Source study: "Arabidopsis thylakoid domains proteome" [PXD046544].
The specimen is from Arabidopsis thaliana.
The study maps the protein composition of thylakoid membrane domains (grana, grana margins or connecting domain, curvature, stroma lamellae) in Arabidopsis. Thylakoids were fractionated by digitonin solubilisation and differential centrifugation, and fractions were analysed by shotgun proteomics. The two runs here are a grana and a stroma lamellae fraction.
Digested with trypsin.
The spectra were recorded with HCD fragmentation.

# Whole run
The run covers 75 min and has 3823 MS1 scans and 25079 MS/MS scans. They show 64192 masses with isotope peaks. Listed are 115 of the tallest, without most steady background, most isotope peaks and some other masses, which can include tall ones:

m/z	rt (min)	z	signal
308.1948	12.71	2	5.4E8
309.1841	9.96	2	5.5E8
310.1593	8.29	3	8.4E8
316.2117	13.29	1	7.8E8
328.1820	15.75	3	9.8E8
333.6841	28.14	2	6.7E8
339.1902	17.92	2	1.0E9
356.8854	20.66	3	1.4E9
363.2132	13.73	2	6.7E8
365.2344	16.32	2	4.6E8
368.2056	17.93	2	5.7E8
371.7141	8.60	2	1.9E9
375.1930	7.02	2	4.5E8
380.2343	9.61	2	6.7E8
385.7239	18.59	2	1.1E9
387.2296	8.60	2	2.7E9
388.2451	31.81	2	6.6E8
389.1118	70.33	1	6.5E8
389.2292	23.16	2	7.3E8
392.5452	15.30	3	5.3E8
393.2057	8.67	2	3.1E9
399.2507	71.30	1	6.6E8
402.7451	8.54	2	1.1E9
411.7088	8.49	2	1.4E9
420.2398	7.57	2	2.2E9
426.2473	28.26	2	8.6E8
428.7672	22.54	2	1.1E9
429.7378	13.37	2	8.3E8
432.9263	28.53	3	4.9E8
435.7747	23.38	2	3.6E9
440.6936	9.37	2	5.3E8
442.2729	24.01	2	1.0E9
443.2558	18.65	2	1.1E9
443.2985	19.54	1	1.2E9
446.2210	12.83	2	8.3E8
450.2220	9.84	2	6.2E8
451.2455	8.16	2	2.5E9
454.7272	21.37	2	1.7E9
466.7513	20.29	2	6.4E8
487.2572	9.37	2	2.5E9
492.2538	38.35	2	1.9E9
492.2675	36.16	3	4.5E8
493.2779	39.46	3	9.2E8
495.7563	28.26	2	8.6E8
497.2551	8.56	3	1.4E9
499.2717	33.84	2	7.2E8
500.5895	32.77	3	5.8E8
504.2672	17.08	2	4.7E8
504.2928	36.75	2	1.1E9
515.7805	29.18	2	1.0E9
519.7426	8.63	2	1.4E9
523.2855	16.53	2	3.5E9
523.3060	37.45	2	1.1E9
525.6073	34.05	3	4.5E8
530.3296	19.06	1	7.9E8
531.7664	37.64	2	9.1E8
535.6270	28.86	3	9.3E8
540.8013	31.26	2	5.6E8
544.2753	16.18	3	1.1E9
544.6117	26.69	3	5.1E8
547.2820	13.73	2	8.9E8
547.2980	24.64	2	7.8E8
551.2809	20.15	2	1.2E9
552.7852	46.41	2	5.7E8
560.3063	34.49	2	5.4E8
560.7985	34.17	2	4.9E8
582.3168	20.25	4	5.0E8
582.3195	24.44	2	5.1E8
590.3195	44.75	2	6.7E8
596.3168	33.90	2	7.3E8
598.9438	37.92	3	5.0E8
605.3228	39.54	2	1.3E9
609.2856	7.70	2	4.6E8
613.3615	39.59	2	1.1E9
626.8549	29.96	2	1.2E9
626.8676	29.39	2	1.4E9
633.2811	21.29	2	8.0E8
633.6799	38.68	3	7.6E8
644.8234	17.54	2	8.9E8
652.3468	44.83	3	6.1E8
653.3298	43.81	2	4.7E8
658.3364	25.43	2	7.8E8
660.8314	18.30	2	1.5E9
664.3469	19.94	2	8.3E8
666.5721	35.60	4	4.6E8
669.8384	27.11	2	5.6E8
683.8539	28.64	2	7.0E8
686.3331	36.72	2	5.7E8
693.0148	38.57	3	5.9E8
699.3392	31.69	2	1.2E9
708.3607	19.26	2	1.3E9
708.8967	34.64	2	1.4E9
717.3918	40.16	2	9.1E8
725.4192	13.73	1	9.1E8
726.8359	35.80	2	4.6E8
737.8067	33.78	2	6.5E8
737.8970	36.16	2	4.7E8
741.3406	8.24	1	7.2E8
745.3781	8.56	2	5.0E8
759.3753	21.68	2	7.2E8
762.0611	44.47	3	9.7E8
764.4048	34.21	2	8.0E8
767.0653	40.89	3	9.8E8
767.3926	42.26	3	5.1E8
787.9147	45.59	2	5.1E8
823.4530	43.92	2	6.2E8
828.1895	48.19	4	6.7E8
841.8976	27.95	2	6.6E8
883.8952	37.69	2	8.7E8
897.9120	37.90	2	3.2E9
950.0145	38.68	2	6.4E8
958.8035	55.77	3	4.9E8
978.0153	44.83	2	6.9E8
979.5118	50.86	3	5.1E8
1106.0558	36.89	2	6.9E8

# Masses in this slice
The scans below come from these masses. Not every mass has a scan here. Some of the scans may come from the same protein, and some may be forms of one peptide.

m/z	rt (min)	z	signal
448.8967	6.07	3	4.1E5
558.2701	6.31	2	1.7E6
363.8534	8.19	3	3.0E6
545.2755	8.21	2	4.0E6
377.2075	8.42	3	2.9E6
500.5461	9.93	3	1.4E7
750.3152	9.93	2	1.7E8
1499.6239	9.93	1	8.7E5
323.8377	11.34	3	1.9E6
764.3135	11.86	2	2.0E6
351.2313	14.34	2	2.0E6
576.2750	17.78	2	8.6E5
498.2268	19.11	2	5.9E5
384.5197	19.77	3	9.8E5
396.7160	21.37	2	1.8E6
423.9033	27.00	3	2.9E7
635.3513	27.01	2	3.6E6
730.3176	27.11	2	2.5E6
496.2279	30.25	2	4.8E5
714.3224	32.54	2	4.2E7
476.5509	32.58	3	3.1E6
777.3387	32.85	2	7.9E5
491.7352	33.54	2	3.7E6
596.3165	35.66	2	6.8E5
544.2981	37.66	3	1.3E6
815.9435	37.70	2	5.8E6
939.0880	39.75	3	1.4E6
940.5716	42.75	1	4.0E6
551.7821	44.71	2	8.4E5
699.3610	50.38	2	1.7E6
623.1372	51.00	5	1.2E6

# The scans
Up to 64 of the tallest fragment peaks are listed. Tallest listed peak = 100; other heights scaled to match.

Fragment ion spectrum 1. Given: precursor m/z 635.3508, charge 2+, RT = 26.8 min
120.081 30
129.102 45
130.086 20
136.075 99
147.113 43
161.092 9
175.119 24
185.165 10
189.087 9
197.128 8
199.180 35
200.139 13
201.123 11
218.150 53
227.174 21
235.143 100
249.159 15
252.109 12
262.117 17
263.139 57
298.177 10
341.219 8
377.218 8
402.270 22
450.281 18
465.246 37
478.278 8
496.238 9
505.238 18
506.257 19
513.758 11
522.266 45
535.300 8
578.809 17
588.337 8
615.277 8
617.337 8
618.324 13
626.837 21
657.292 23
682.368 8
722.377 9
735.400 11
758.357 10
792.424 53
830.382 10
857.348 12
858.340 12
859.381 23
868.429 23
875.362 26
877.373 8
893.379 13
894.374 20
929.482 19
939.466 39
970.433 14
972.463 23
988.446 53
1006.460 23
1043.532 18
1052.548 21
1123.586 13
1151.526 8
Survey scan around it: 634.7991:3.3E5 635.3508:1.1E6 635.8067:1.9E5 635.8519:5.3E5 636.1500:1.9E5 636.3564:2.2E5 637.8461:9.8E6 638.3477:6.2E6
Rank 1: LLNHGFADAIAK
Probability: 99%
Source protein: Triose phosphate/phosphate translocator TPT, chloroplastic (TPT, Q9ZSR7)
Peak identities:
ion	m/z
y(1) +K	147.11
y(2) +A	218.15
y(4) +AI	402.27
y(6) +AD	588.34
y(7) +F	735.40
y(8) +G	792.42
y(9) +H	929.48
y(9)^2	465.25
y(10) +N	1043.53
y(10)^2	522.27
y(11)^2 +L	578.81
b(2) +LL	227.17
b(3) +N	341.22
b(4) +H	478.28
b(5) +G	535.30
b(6) +F	682.37
b(8) +AD	868.43
b(9) +A	939.47
b(10) +I	1052.55
b(11) +A	1123.59
y(1)-H2O	129.10
y(1)-NH3	130.09
y(2)-H2O	200.14
y(2)-NH3	201.12
y(10)-NH3^2	513.76
a(2)	199.18
a(4)	450.28
prec-NH3^2	626.84
internal NH	252.11
imm. F	120.08

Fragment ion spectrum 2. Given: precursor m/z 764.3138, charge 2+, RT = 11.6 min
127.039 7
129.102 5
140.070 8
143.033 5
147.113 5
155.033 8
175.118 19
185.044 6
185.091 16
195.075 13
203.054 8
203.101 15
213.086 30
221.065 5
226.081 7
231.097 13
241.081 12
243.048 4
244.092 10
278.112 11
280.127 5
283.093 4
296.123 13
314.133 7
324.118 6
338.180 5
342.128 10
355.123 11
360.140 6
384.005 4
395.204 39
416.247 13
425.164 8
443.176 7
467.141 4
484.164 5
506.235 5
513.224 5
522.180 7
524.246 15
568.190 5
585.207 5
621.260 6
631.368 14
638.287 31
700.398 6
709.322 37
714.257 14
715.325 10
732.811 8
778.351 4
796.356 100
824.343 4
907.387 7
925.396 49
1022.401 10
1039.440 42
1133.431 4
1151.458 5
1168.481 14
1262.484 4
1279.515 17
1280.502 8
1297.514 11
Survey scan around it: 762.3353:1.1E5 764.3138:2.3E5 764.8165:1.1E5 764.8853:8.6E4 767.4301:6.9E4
Rank 1: ETT(+27.99)ENESANEGYR
Probability: 85%
Source protein: Photosystem II protein D1 (psbA, P83755)
Peak identities:
ion	m/z
y(1) +R	175.12
y(2) +Y	338.18
y(3) +G	395.20
y(4) +E	524.25
y(5) +N	638.29
y(6) +A	709.32
y(7) +S	796.36
y(8) +E	925.40
y(9) +N	1039.44
y(10) +E	1168.48
y(11) +T(+27.99)	1297.51
b(2) +ET	231.10
b(3) +T(+27.99)	360.14
b(10)	1133.43
y(4)-H2O	506.24
y(5)-NH3	621.26
y(7)-H2O	778.35
y(8)-H2O	907.39
y(9)-NH3	1022.40
y(10)-NH3	1151.46
y(11)-H2O	1279.52
y(11)-NH3	1280.50
b(2)-H2O	213.09
b(3)-H2O	342.13
b(5)-H2O	585.21
b(6)-H2O	714.26
a(2)	203.10
internal EN-H2O	226.08
internal EN	244.09

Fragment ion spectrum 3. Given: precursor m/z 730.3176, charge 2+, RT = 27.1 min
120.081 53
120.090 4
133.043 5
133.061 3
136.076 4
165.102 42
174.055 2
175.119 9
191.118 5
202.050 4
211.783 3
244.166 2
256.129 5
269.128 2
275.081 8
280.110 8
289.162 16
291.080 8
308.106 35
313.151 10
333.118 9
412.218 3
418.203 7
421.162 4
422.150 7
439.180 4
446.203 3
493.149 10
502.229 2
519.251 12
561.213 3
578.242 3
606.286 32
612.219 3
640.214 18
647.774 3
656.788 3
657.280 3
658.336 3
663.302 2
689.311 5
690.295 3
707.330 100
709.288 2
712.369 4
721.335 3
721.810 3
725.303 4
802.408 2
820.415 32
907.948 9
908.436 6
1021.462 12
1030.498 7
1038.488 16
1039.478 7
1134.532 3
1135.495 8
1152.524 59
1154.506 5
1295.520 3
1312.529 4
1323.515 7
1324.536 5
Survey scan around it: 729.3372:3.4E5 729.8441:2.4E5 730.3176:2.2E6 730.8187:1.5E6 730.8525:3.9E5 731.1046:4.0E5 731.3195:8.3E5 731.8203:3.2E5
Rank 1: FC(+57.02)NW(+31.99)ITSTENR
Probability: 90%
Source protein: Photosystem II protein D1 (psbA, P83755)
Peak identities:
ion	m/z
y(1) +R	175.12
y(2) +N	289.16
y(3) +E	418.20
y(4) +T	519.25
y(5) +S	606.29
y(6) +T	707.33
y(7) +I	820.42
y(8) +W(+31.99)	1038.49
y(9) +N	1152.52
y(10)^2 +C(+57.02)	656.79
b(2) +FC(+57.02)	308.11
b(3) +N	422.15
b(4) +W(+31.99)	640.21
y(4)-NH3	502.23
y(7)-H2O	802.41
y(8)-NH3	1021.46
y(9)-NH3	1135.50
y(10)-NH3	1295.52
y(10)-H2O^2	647.77
a(2)	280.11
a(4)	612.22
prec-NH3^2	721.81
internal C(+57.02)N	275.08
internal NW(+31.99)	333.12
internal NW(+31.99)I	446.20
internal C(+57.02)NW(+31.99)	493.15
imm. F	120.08
imm. C(cam)	133.04

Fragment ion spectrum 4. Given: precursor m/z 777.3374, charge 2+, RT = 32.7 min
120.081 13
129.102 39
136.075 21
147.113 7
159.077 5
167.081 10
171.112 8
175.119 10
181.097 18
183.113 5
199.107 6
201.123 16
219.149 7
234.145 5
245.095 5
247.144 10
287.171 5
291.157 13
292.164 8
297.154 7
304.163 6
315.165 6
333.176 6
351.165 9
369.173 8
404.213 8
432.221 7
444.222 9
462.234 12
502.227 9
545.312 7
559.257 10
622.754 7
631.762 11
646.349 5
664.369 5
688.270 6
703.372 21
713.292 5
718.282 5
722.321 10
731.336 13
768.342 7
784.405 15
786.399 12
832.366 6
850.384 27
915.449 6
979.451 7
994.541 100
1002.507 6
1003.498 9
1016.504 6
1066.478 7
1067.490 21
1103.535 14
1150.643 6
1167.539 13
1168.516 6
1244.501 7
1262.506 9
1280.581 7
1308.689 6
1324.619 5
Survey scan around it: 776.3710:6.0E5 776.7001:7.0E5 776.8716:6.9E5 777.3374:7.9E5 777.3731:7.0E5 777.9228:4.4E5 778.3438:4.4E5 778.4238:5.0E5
Rank 1: SWPDFADSSEAANR via the M+1 peak
Probability: 45%
Source protein: hypothetical protein (AT9943_LOCUS12074, A0A7G2ES44), if the peptide is right
Peak identities:
ion	m/z
y(1) +R	175.12
y(10)	1067.49
y(12)-NH3	1262.51
y(12)-NH3^2	631.76
imm. F	120.08

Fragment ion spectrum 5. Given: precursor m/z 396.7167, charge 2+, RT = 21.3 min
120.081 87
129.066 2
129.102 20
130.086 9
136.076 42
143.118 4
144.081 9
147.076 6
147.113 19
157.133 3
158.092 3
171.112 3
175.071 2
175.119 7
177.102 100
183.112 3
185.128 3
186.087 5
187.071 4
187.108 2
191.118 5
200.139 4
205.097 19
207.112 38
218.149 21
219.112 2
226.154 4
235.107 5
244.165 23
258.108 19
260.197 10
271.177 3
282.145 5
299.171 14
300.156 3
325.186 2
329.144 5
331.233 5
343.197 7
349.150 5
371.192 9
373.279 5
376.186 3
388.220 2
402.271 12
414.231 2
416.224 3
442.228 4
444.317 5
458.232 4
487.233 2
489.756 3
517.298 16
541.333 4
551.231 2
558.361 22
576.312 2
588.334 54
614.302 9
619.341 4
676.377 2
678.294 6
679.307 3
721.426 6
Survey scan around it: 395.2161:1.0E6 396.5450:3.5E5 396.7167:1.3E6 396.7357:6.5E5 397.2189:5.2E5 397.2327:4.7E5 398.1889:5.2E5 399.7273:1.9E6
Relative to scan 1, the neutral mass is about 477.27 Da lighter. Shared peaks include that scan's y(1), y(2), y(4) and y(6). Moved by the same mass: that scan's b(6) to 205.10 (b(2) here).
Rank 1: GFADAIAK
Probability: 99%
Source protein: Triose phosphate/phosphate translocator TPT, chloroplastic (TPT, Q9ZSR7)
Peak identities:
ion	m/z
y(1) +K	147.11
y(2) +A	218.15
y(3) +I	331.23
y(4) +A	402.27
y(5) +D	517.30
y(6) +A	588.33
b(2) +GF	205.10
y(1)-H2O	129.10
y(1)-NH3	130.09
y(2)-H2O	200.14
a(2)	177.10
internal AI-CO	157.13
internal AI	185.13
internal AD	187.07
internal FA-CO	191.12
internal FA	219.11
internal ADA	258.11
internal DAI	300.16
internal ADAI	371.19
imm. F	120.08

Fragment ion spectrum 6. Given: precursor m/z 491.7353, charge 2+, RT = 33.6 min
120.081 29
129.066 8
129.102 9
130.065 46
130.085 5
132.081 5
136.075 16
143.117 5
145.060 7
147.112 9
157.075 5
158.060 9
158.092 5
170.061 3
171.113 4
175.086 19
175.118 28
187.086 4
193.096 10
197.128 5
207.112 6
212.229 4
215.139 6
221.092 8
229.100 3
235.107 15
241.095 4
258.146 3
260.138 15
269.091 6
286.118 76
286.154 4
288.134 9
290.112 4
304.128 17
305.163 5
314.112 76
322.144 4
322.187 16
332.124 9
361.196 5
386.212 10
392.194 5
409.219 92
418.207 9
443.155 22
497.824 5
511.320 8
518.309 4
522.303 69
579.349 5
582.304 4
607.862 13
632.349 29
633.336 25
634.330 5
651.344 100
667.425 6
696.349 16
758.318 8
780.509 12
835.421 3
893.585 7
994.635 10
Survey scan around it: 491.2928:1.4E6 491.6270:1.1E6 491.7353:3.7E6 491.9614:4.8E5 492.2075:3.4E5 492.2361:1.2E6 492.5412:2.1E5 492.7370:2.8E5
Rank 1: EW(+15.99)ELSFR
Probability: 75%
Source protein: Photosystem II protein D1 (psbA, P83755), if the peptide is right
Peak identities:
ion	m/z
y(1) +R	175.12
y(2) +F	322.19
y(3) +S	409.22
y(4) +L	522.30
y(5) +E	651.34
b(2) +EW(+15.99)	332.12
y(1)-NH3	158.09
y(2)-NH3	305.16
y(3)-NH3	392.19
y(5)-H2O	633.34
y(6)-H2O^2	418.21
b(2)-H2O	314.11
b(3)-H2O	443.16
a(2)	304.13
internal SF-CO	207.11
internal SF	235.11
imm. F	120.08

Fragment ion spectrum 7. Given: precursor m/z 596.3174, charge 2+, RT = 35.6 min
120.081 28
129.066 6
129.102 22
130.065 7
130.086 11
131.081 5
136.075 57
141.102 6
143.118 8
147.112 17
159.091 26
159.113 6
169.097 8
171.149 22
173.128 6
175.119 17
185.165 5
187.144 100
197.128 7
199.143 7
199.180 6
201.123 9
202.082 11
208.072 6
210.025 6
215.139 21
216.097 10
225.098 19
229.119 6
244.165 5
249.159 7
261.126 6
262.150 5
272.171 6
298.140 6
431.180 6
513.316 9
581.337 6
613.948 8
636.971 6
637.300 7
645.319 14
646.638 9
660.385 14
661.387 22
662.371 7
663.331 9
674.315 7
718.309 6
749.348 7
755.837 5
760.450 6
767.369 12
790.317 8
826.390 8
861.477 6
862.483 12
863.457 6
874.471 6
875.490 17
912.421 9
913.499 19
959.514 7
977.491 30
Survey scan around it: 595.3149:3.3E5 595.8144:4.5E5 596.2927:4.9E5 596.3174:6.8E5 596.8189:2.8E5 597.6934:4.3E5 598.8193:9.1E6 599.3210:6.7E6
Rank 1: DSIDVFVAAPR via the M+2 peak
Probability: 90%
Source protein: hypothetical protein (AT9943_LOCUS12074, A0A7G2ES44)
Peak identities:
ion	m/z
y(1) +R	175.12
y(2) +P	272.17
y(5) +VAA	513.32
y(6) +F	660.39
y(8) +DV	874.47
b(4)	431.18
b(3)-H2O	298.14
imm. F	120.08
y(6) M+1	661.39

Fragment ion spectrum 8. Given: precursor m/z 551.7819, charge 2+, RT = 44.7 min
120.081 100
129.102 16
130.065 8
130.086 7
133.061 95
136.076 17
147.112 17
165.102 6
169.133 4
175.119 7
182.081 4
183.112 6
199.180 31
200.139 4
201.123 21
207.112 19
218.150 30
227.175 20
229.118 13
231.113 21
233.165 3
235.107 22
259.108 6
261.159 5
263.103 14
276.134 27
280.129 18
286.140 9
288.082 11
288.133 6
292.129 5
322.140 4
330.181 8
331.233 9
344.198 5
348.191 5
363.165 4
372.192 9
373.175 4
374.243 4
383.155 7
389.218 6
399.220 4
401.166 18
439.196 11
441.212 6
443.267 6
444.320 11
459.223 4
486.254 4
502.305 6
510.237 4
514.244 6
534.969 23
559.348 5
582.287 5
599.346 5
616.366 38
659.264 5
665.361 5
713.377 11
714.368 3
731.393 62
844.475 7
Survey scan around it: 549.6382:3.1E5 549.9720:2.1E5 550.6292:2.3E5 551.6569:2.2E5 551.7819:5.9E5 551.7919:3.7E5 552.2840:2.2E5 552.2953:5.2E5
Rank 1: LIFQYASFN
Probability: 99%
Source protein: Photosystem II protein D1 (psbA, P83755)
Peak identities:
ion	m/z
y(1) +N	133.06
y(2) +F	280.13
b(2) +LI	227.18
b(3) +F	374.24
b(4) +Q	502.31
b(5) +Y	665.36
y(2)-NH3	263.10
a(2)	199.18
internal YAS	322.14
internal QYA	363.17
internal IFQ	389.22
internal FQY	439.20
internal FQYA	510.24
imm. F	120.08
imm. Y	136.08

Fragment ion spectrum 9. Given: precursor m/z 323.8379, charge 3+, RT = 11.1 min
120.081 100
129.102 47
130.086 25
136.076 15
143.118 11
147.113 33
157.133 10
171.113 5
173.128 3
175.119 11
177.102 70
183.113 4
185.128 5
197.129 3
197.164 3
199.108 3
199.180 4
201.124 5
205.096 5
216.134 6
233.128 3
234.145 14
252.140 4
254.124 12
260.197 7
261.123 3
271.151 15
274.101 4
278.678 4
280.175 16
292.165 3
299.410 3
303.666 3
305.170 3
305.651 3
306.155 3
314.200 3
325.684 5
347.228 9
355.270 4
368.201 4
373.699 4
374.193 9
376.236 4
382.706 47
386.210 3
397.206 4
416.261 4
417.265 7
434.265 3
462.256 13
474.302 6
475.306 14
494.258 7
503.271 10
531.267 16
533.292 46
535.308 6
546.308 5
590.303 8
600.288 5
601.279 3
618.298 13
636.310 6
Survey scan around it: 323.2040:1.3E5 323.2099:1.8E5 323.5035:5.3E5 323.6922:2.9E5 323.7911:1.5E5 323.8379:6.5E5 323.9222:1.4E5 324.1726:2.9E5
Rank 1: GFNRPYSK via the M+1 peak
Probability: 99%
Source protein: Peptidyl-prolyl cis-trans isomerase CYP26-2, chloroplastic (CYP26-2, F4HTT6)
Peak identities:
ion	m/z
y(1) +K	147.11
y(2) +S	234.15
y(3) +Y	397.21
y(3)^2	199.11
y(4) +P	494.26
y(5)^2 +R	325.68
y(6)^2 +N	382.71
b(2) +GF	205.10
y(1)-H2O	129.10
y(1)-NH3	130.09
y(2)-H2O	216.13
y(6)-H2O^2	373.70
y(6)-NH3^2	374.19
a(2)	177.10
internal PY-CO	233.13
internal PY	261.12
internal NR	271.15
internal NRP	368.20
internal NRPY	531.27
imm. F	120.08
imm. Y	136.08

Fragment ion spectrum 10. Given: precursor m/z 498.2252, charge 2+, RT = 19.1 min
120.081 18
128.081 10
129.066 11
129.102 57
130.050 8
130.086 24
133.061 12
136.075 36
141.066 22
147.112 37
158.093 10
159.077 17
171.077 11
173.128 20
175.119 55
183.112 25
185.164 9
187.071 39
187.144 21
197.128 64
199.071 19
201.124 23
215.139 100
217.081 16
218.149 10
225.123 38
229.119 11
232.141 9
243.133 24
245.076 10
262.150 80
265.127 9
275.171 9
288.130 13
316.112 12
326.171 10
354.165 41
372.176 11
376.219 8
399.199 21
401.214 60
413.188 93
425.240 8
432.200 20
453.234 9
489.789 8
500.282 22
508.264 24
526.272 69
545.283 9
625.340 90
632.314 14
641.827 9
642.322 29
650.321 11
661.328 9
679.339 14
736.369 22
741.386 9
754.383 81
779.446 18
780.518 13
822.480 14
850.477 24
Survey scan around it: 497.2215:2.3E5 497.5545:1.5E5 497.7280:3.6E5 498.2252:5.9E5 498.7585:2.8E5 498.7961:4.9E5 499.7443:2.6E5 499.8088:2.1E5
Rank 1: ESESLW(+31.99)GR
Probability: 40%
Source protein: Photosystem II protein D1 (psbA, P83755), if the peptide is right
Peak identities:
ion	m/z
y(1) +R	175.12
y(2) +G	232.14
y(5) +SLW(+31.99)	650.32
b(2) +ES	217.08
y(1)-NH3	158.09
y(3)-H2O	432.20
y(4)-H2O	545.28
y(5)-H2O	632.31
b(2)-H2O	199.07

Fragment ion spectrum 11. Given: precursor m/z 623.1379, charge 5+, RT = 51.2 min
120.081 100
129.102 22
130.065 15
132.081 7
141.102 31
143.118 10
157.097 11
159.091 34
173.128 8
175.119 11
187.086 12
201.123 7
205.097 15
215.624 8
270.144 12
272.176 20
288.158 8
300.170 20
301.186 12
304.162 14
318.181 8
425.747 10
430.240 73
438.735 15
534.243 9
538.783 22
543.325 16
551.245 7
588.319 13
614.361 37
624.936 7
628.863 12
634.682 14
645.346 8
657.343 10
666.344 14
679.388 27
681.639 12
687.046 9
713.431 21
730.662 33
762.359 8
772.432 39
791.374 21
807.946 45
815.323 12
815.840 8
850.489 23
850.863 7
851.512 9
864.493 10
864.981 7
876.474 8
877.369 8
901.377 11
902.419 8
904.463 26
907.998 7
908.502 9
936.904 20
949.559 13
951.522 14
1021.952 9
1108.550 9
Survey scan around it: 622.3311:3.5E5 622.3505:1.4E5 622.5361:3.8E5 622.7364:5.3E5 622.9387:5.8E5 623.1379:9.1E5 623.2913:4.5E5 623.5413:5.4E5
Rank 1: ISTQ(+0.98)TGIGTGIAIAGVAM(+15.99)YSIIKAKIEEEK via the M+2 peak
Probability: 15%
Lower-ranked matches: ISTQTGIGTGIAIAGVAM(+15.99)YSIIKAKIEEEK via the M+3 peak [10%]
A deamidated peptide is hard to tell from a heavier isotope of the unmodified one.
Source protein: Triose phosphate/phosphate translocator TPT, chloroplastic (TPT, Q9ZSR7), if the peptide is right
Peak identities, taking the likeliest candidate:
ion	m/z
y(4)	534.24
b(2) +IS	201.12
y(1)-H2O	129.10
y(16)-NH3^2	904.46
a(2)	173.13

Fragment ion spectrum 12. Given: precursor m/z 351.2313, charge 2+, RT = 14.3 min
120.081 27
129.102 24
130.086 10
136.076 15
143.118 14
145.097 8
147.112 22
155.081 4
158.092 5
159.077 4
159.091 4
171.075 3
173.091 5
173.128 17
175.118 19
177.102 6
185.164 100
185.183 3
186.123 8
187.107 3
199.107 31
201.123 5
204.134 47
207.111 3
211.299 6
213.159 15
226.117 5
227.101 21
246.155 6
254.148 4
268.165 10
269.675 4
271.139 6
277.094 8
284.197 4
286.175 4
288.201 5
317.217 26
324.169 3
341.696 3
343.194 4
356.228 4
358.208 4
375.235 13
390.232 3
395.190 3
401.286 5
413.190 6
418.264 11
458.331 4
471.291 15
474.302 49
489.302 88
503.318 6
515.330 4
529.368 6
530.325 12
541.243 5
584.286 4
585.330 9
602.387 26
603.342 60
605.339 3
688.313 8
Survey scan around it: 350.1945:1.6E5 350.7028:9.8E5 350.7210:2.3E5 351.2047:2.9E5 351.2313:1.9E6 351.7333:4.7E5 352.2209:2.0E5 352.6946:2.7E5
Rank 1: VIATIGK
Probability: 99%
Source protein: Inorganic phosphate transporter 2-1, chloroplastic (PHT2-1, Q38954)
Peak identities:
ion	m/z
y(1) +K	147.11
y(2) +G	204.13
y(3) +I	317.22
y(4) +T	418.26
y(5) +A	489.30
y(6) +I	602.39
b(2) +VI	213.16
b(3) +A	284.20
y(1)-H2O	129.10
y(1)-NH3	130.09
y(2)-H2O	186.12
y(2)-NH3	187.11
y(4)-NH3^2	201.12
y(5)-H2O	471.29
a(2)	185.16
internal AT-CO	145.10
internal AT-H2O	155.08
internal AT	173.09
internal IAT-H2O	268.17
internal IAT	286.18

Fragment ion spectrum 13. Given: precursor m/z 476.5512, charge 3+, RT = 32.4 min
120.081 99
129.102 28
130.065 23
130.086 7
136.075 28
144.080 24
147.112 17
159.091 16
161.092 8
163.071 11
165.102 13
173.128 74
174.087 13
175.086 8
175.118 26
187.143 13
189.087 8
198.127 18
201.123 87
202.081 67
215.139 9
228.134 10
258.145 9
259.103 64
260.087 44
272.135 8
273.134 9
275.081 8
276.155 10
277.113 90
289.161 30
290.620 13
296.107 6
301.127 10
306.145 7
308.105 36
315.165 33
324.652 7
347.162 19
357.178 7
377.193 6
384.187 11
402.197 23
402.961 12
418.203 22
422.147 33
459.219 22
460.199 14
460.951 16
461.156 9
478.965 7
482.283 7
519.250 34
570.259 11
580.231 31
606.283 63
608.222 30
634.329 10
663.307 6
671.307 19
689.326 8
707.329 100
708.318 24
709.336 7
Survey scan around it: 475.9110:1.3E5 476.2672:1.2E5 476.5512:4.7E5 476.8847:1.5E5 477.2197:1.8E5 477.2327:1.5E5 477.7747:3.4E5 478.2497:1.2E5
Relative to scan 3, this peptide measures about 31.99 Da lighter. Shared peaks include that scan's b(2), b(3), y(1), y(2), y(3), y(4), y(5) and y(6). Shifted by that mass: scan 3's b(4) to 608.22.
Rank 1: FC(+57.02)NWITSTENR
Probability: 99%
Source protein: Photosystem II protein D1 (psbA, P83755)
Peak identities:
ion	m/z
y(1) +R	175.12
y(2) +N	289.16
y(3) +E	418.20
y(4) +T	519.25
y(5) +S	606.28
y(6) +T	707.33
b(2) +FC(+57.02)	308.11
b(3) +N	422.15
b(4) +W	608.22
y(2)-NH3	272.14
y(7)-NH3^2	402.20
a(4)	580.23
internal C(+57.02)NW	461.16
imm. F	120.08
imm. W	159.09

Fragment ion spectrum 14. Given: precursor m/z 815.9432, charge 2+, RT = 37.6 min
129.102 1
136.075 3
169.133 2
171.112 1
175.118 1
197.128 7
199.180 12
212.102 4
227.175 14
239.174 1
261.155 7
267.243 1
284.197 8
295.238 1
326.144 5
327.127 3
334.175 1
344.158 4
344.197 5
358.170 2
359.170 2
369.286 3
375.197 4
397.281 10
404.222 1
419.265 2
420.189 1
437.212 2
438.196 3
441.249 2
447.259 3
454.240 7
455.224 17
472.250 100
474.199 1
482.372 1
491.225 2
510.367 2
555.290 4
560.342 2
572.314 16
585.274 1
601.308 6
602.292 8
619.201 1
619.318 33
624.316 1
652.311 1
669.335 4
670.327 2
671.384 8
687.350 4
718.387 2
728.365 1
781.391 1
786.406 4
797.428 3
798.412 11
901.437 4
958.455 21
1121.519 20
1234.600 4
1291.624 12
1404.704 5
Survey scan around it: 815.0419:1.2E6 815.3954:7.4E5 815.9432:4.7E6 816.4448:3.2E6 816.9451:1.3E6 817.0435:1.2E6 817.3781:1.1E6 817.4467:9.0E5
Rank 1: IIIGLYGDDVPAGTAR
Probability: 99%
Source protein: Peptidyl-prolyl cis-trans isomerase CYP26-2, chloroplastic (CYP26-2, F4HTT6)
Peak identities:
ion	m/z
y(1) +R	175.12
y(4) +GTA	404.22
y(6) +PA	572.31
y(7) +V	671.38
y(8) +D	786.41
y(9) +D	901.44
y(10) +G	958.46
y(11) +Y	1121.52
y(12) +L	1234.60
y(13) +G	1291.62
y(14) +I	1404.70
b(2) +II	227.18
b(4) +IG	397.28
b(5) +L	510.37
y(6)-NH3	555.29
a(2)	199.18
a(4)	369.29
a(5)	482.37
internal IIG	284.20
internal GLY	334.18
internal IGLY	447.26
imm. Y	136.08

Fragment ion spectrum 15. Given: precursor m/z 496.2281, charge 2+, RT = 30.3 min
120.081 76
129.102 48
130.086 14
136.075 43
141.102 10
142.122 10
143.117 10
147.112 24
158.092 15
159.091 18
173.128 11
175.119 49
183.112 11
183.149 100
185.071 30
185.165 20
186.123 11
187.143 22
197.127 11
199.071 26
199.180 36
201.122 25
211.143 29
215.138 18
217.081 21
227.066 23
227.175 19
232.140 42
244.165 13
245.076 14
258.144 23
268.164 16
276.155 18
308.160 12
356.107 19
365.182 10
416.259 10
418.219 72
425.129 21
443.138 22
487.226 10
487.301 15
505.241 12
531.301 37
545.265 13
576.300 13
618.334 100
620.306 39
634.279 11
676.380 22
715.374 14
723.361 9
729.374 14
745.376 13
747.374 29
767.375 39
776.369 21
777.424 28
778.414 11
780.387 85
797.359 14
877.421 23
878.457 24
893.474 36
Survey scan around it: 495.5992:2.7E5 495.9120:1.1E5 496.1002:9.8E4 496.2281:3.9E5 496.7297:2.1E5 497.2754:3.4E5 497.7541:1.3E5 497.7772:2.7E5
Rank 1: ES(+27.99)ESLWGR
Probability: 70%
Lower-ranked matches: (+27.99)-ESESLWGR [15%]
Localization is not certain.
Source protein: Photosystem II protein D1 (psbA, P83755)
Peak identities, taking the likeliest candidate:
ion	m/z
y(1) +R	175.12
y(2) +G	232.14
y(3) +W	418.22
y(4) +L	531.30
y(5) +S	618.33
y(6) +E	747.37
b(2) +ES(+27.99)	245.08
y(1)-NH3	158.09
b(2)-H2O	227.07
b(3)-H2O	356.11
b(4)-H2O	443.14
a(2)	217.08
prec-H2O^2	487.23
imm. W	159.09

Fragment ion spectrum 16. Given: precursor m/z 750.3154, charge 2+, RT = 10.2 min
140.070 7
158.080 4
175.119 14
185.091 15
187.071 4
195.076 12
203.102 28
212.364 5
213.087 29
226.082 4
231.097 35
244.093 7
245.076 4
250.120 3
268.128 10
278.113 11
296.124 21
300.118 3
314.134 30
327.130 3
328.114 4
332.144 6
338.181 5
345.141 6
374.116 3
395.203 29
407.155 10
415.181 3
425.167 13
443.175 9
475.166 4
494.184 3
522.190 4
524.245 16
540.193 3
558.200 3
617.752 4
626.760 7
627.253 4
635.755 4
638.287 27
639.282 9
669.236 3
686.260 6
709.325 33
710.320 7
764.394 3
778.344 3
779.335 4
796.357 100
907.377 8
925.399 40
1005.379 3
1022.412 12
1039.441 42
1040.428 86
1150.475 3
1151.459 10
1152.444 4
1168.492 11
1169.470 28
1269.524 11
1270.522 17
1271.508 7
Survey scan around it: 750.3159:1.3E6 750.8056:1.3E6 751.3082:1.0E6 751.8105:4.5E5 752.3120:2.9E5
Relative to scan 2, the neutral mass is about 28.00 Da lighter. Shared peaks include scan 2's y(3), y(4), y(5), y(6), y(7), y(8), y(9) and y(10). Moved by the same mass: scan 2's b(3) to 332.14, y(11) to 1269.52.
Rank 1: ETTENESANEGYR
Probability: 99%
Source protein: Photosystem II protein D1 (psbA, P83755)
Peak identities:
ion	m/z
y(1) +R	175.12
y(2) +Y	338.18
y(3) +G	395.20
y(4) +E	524.25
y(5) +N	638.29
y(6) +A	709.33
y(7) +S	796.36
y(8) +E	925.40
y(9) +N	1039.44
y(10) +E	1168.49
y(11) +T	1269.52
b(2) +ET	231.10
b(3) +T	332.14
y(7)-H2O	778.34
y(7)-NH3	779.34
y(9)-NH3	1022.41
y(10)-H2O	1150.48
y(10)-NH3	1151.46
y(11)-NH3^2	626.76
b(2)-H2O	213.09
b(3)-H2O	314.13
b(4)-H2O	443.18
b(5)-NH3	558.20
b(6)-H2O	686.26
a(2)	203.10
internal EG	187.07
internal EN-H2O	226.08
internal EN	244.09
internal TEN-H2O	327.13
internal TEN	345.14

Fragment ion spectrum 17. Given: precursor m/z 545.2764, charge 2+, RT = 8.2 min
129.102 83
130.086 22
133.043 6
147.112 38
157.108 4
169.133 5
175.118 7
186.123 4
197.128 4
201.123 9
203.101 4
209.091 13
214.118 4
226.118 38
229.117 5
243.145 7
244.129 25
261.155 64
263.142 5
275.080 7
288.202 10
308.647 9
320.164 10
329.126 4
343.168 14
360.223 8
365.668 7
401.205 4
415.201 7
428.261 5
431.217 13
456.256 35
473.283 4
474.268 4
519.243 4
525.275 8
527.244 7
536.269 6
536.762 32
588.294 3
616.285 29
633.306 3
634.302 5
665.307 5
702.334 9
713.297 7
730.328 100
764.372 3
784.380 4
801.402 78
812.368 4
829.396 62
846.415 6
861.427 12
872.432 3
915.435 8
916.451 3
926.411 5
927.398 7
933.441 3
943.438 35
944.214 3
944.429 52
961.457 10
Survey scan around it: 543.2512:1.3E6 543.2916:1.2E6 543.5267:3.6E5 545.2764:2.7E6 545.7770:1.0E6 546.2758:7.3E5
Rank 1: RGEIC(+57.02)NVNK
Probability: 99%
Source protein: Peptidyl-prolyl cis-trans isomerase CYP26-2, chloroplastic (CYP26-2, F4HTT6)
Peak identities:
ion	m/z
y(1) +K	147.11
y(2) +N	261.16
y(3) +V	360.22
y(4) +N	474.27
y(5) +C(+57.02)	634.30
y(8) +GEI	933.44
b(3) +RGE	343.17
b(4) +I	456.26
b(5) +C(+57.02)	616.29
b(5)^2	308.65
b(6) +N	730.33
b(6)^2	365.67
b(7) +V	829.40
b(7)^2	415.20
b(8) +N	943.44
y(1)-H2O	129.10
y(1)-NH3	130.09
y(2)-H2O	243.15
y(2)-NH3	244.13
y(8)-H2O	915.44
b(6)-NH3	713.30
b(7)-NH3	812.37
b(8)-NH3	926.41
a(4)	428.26
a(5)	588.29
a(6)	702.33
a(7)	801.40
prec-H2O^2	536.27
prec-NH3^2	536.76
internal NV-CO	186.12
internal NV	214.12
internal C(+57.02)N	275.08
imm. C(cam)	133.04

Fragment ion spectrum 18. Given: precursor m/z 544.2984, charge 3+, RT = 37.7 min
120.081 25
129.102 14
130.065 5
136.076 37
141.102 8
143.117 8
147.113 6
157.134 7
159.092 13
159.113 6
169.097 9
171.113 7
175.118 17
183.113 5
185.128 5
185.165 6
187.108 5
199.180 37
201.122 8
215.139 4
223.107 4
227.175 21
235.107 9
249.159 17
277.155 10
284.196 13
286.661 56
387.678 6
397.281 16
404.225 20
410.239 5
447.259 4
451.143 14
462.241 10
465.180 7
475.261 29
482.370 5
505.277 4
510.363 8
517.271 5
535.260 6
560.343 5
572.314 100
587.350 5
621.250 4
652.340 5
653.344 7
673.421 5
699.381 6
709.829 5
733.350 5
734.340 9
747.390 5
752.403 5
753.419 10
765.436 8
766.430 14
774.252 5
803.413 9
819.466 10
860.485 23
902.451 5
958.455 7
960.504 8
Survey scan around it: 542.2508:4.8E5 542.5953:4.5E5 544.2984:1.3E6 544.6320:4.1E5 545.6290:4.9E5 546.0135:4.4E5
Same neutral mass as scan 14, at another charge and at about the same time. The peaks in common include that scan's b(2), b(4), b(5), y(1), y(4), y(6) and y(10).
Rank 1: IIIGLYGDDVPAGTAR
Probability: 98%
Source protein: Peptidyl-prolyl cis-trans isomerase CYP26-2, chloroplastic (CYP26-2, F4HTT6)
Peak identities:
ion	m/z
y(1) +R	175.12
y(4) +GTA	404.23
y(5) +A	475.26
y(6) +P	572.31
y(6)^2	286.66
y(10)	958.46
b(2) +II	227.18
b(4) +IG	397.28
b(5) +L	510.36
b(6) +Y	673.42
b(9) +GDD	960.50
a(2)	199.18
a(5)	482.37
internal PA-CO	141.10
internal IG-CO	143.12
internal PA	169.10
internal IG	171.11
internal LY-CO	249.16
internal LY	277.16
internal IIG	284.20
internal IGLY	447.26
internal YGDD	451.14
imm. Y	136.08

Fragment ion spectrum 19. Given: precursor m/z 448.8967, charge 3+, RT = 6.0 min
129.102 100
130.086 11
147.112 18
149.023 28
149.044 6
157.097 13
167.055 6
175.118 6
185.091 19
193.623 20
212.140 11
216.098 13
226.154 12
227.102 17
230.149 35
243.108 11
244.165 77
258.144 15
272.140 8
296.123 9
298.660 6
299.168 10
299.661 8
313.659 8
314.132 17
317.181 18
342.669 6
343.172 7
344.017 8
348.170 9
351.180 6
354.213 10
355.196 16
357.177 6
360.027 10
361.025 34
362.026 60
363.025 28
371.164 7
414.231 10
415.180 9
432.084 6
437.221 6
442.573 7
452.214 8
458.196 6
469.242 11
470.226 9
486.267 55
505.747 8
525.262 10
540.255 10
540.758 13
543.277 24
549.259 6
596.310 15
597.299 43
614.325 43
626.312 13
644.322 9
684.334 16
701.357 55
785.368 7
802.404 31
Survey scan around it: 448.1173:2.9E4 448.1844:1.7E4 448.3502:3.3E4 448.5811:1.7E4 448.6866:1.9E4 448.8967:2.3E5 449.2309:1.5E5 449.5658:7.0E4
Rank 1: TKSPETSQNQPK
Probability: 99%
Source protein: Inorganic phosphate transporter 2-1, chloroplastic (PHT2-1, Q38954)
Peak identities:
ion	m/z
y(1) +K	147.11
y(2) +P	244.17
y(4) +NQ	486.27
y(5) +Q	614.33
y(6) +S	701.36
y(6)^2	351.18
y(7) +T	802.40
b(2) +TK	230.15
b(3) +S	317.18
b(4) +P	414.23
b(5) +E	543.28
b(5)^2	272.14
b(6) +T	644.32
y(1)-H2O	129.10
y(1)-NH3	130.09
y(2)-H2O	226.15
y(3)-H2O	354.21
y(3)-NH3	355.20
y(4)-NH3	469.24
y(5)-NH3	597.30
y(6)-NH3	684.33
y(6)-NH3^2	342.67
y(9)-H2O^2	505.75
y(10)-H2O^2	549.26
b(2)-H2O	212.14
b(3)-H2O	299.17
b(5)-H2O	525.26
b(6)-H2O	626.31
b(6)-H2O^2	313.66
b(7)-H2O^2	357.18
internal SP-CO	157.10
internal SP	185.09
internal SQ	216.10
internal PE	227.10
internal QN	243.11
internal SPE-H2O	296.12
internal SPE	314.13
internal QNQ	371.16
internal SPET	415.18
internal SQNQ	458.20

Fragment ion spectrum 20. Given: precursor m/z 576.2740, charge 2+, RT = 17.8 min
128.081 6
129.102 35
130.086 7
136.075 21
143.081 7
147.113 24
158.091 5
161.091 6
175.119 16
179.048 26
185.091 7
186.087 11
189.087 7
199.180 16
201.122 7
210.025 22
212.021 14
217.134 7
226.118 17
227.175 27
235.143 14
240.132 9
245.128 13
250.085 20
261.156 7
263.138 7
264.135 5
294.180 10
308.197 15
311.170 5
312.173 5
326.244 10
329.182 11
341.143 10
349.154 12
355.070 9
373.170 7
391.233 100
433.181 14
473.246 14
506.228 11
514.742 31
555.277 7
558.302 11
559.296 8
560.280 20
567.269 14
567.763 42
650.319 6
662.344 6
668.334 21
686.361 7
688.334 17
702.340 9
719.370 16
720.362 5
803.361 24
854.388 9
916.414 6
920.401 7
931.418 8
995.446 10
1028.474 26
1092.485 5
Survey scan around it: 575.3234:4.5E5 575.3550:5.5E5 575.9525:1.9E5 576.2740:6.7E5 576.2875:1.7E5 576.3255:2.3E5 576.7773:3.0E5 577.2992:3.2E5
Rank 1: RESESLW(+31.99)GR
Probability: 40%
Source protein: Photosystem II protein D1 (psbA, P83755), if the peptide is right
Peak identities:
ion	m/z
y(1) +R	175.12
y(5)	650.32
y(8) +ESE	995.45
b(6)	702.34
b(7) +W(+31.99)	920.40
y(1)-NH3	158.09
y(3)-NH3	433.18
prec-H2O^2	567.27
prec-NH3^2	567.76

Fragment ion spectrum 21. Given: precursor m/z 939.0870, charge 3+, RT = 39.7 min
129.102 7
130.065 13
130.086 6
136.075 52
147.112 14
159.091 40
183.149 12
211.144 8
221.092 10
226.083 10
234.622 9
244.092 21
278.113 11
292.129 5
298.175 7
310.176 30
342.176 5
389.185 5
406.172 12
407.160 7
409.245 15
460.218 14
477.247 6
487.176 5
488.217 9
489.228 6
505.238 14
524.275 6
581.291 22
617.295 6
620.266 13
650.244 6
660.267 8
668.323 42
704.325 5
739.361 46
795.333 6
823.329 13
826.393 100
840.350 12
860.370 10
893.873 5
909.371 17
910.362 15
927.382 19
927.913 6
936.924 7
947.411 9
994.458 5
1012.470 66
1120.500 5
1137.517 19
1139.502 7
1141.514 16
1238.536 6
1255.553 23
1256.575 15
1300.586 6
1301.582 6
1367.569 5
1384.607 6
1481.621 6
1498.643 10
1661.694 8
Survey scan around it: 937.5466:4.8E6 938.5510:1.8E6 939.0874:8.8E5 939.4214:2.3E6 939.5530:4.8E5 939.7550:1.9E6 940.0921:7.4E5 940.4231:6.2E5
Rank 1: no peptide assigned

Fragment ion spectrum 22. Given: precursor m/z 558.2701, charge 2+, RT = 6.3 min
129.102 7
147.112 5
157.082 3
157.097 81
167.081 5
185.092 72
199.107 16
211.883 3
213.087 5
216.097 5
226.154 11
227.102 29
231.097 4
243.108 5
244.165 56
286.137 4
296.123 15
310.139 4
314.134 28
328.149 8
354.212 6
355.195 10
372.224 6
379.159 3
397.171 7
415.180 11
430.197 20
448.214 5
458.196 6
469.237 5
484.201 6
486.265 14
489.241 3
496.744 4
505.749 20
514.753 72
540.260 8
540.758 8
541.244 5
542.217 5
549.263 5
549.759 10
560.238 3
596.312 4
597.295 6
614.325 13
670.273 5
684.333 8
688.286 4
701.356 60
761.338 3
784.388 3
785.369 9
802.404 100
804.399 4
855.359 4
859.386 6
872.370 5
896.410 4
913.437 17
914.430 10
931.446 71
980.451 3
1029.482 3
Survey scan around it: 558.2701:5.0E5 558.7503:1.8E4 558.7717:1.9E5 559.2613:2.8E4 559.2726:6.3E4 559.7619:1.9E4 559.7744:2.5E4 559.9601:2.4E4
Against scan 19, the neutral mass is about 229.14 Da lighter. Recurring here: scan 19's y(1), y(2), y(4), y(5), y(6) and y(7). Shifted by that mass: scan 19's b(4) to 185.09 (b(2) here), b(5) to 314.13 (b(3) here), b(6) to 415.18 (b(4) here).
Rank 1: SPETSQNQPK
Probability: 99%
Source protein: Inorganic phosphate transporter 2-1, chloroplastic (PHT2-1, Q38954)
Peak identities:
ion	m/z
y(1) +K	147.11
y(2) +P	244.17
y(3) +Q	372.22
y(4) +N	486.27
y(5) +Q	614.33
y(6) +S	701.36
y(7) +T	802.40
y(8) +E	931.45
y(9)^2 +P	514.75
b(2) +SP	185.09
b(3) +E	314.13
b(4) +T	415.18
b(8)	872.37
y(1)-H2O	129.10
y(2)-H2O	226.15
y(3)-H2O	354.21
y(3)-NH3	355.20
y(4)-NH3	469.24
y(5)-NH3	597.30
y(6)-NH3	684.33
y(7)-H2O	784.39
y(8)-H2O	913.44
y(9)-H2O^2	505.75
b(2)-H2O	167.08
b(3)-H2O	296.12
b(4)-H2O	397.17
b(5)-H2O	484.20
a(2)	157.10
a(3)	286.14
prec-H2O^2	549.26
prec-NH3^2	549.76
internal PE-CO	199.11
internal ET-H2O	213.09
internal SQ	216.10
internal PE	227.10
internal ET	231.10
internal QN	243.11
internal PET-H2O	310.14
internal PET	328.15
internal SQNQ	458.20

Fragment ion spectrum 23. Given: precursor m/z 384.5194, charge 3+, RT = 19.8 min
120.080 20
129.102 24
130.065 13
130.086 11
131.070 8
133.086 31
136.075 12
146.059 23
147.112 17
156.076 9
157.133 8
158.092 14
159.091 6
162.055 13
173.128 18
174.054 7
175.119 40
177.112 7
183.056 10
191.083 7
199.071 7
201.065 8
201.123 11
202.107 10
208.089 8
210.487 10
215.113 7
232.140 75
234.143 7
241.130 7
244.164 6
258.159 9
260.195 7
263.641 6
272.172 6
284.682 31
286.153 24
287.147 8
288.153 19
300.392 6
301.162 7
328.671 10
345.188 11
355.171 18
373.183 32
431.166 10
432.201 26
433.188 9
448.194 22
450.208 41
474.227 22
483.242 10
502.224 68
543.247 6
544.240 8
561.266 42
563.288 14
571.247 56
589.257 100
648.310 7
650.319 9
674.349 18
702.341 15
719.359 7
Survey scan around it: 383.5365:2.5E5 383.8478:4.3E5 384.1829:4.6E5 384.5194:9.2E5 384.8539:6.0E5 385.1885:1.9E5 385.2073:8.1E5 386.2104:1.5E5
Rank 1: RESESLW(+31.99)GR
Probability: 90%
Source protein: Photosystem II protein D1 (psbA, P83755)
Peak identities:
ion	m/z
y(1) +R	175.12
y(2) +G	232.14
y(3) +W(+31.99)	450.21
y(4) +L	563.29
y(5) +S	650.32
b(2) +RE	286.15
b(3) +S	373.18
b(4) +E	502.22
b(5) +S	589.26
b(6) +L	702.34
y(1)-NH3	158.09
y(2)-NH3	215.11
y(3)-H2O	432.20
b(3)-H2O	355.17
b(5)-H2O	571.25
a(3)	345.19
a(4)	474.23
a(5)	561.27
a(6)	674.35
internal SL-CO	173.13
internal SL	201.12
imm. W	159.09

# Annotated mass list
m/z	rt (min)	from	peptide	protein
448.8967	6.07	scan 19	TKSPETSQNQPK	PHT2-1
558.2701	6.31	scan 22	SPETSQNQPK	PHT2-1
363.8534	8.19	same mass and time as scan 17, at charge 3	RGEIC(+57.02)NVNK	CYP26-2
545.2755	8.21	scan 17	RGEIC(+57.02)NVNK	CYP26-2
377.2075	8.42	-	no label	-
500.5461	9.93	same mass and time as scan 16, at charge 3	ETTENESANEGYR	psbA
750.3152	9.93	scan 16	ETTENESANEGYR	psbA
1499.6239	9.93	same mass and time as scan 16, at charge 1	ETTENESANEGYR	psbA
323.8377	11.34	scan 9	GFNRPYSK via the M+1 peak	CYP26-2
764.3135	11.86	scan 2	ETT(+27.99)ENESANEGYR	psbA
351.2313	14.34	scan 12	VIATIGK	PHT2-1
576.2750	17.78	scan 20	RESESLW(+31.99)GR (only a guess)	psbA, if the peptide is right
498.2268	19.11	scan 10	ESESLW(+31.99)GR (only a guess)	psbA, if the peptide is right
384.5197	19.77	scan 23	RESESLW(+31.99)GR	psbA
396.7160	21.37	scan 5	GFADAIAK	TPT
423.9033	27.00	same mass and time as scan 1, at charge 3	LLNHGFADAIAK	TPT
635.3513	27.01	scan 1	LLNHGFADAIAK	TPT
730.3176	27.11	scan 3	FC(+57.02)NW(+31.99)ITSTENR	psbA
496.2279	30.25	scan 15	ES(+27.99)ESLWGR (site uncertain)	psbA
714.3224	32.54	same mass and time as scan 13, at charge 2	FC(+57.02)NWITSTENR	psbA
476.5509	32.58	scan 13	FC(+57.02)NWITSTENR	psbA
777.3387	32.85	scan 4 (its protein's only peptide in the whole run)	SWPDFADSSEAANR via the M+1 peak (only a guess)	hypothetical protein (A0A7G2ES44), if the peptide is right (rests on one peptide)
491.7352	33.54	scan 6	EW(+15.99)ELSFR (uncertain)	psbA, if the peptide is right
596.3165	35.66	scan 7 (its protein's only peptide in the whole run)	DSIDVFVAAPR via the M+2 peak	hypothetical protein (A0A7G2ES44) (rests on one peptide)
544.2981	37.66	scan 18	IIIGLYGDDVPAGTAR	CYP26-2
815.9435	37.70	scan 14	IIIGLYGDDVPAGTAR	CYP26-2
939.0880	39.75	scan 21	no label	-
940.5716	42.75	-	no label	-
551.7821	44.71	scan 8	LIFQYASFN	psbA
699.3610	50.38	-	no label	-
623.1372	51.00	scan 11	ISTQ(+0.98)TGIGTGIAIAGVAM(+15.99)YSIIKAKIEEEK via the M+2 peak (only a guess)	TPT, if the peptide is right

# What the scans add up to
- Scans 1 and 5: 2 peptides of Triose phosphate/phosphate translocator TPT, chloroplastic (TPT, Q9ZSR7). These scans cover residues 305-316 of its 410 residues. Scan 11 may belong here too.
- Scans 2, 3, 8, 13, 15, 16 and 23: 5 peptides of Photosystem II protein D1 (psbA, P83755). These scans cover residues 8-27, 226-238 and 258-266 of its 353 residues. Scans 6, 10 and 20 may belong here too.
- Scans 9, 14, 17 and 18: 3 peptides of Peptidyl-prolyl cis-trans isomerase CYP26-2, chloroplastic (CYP26-2, F4HTT6). These scans cover residues 108-123, 183-191 and 296-303 of its 317 residues.
- Scans 12, 19 and 22: 3 peptides of Inorganic phosphate transporter 2-1, chloroplastic (PHT2-1, Q38954). These scans cover residues 386-397 and 490-496 of its 587 residues.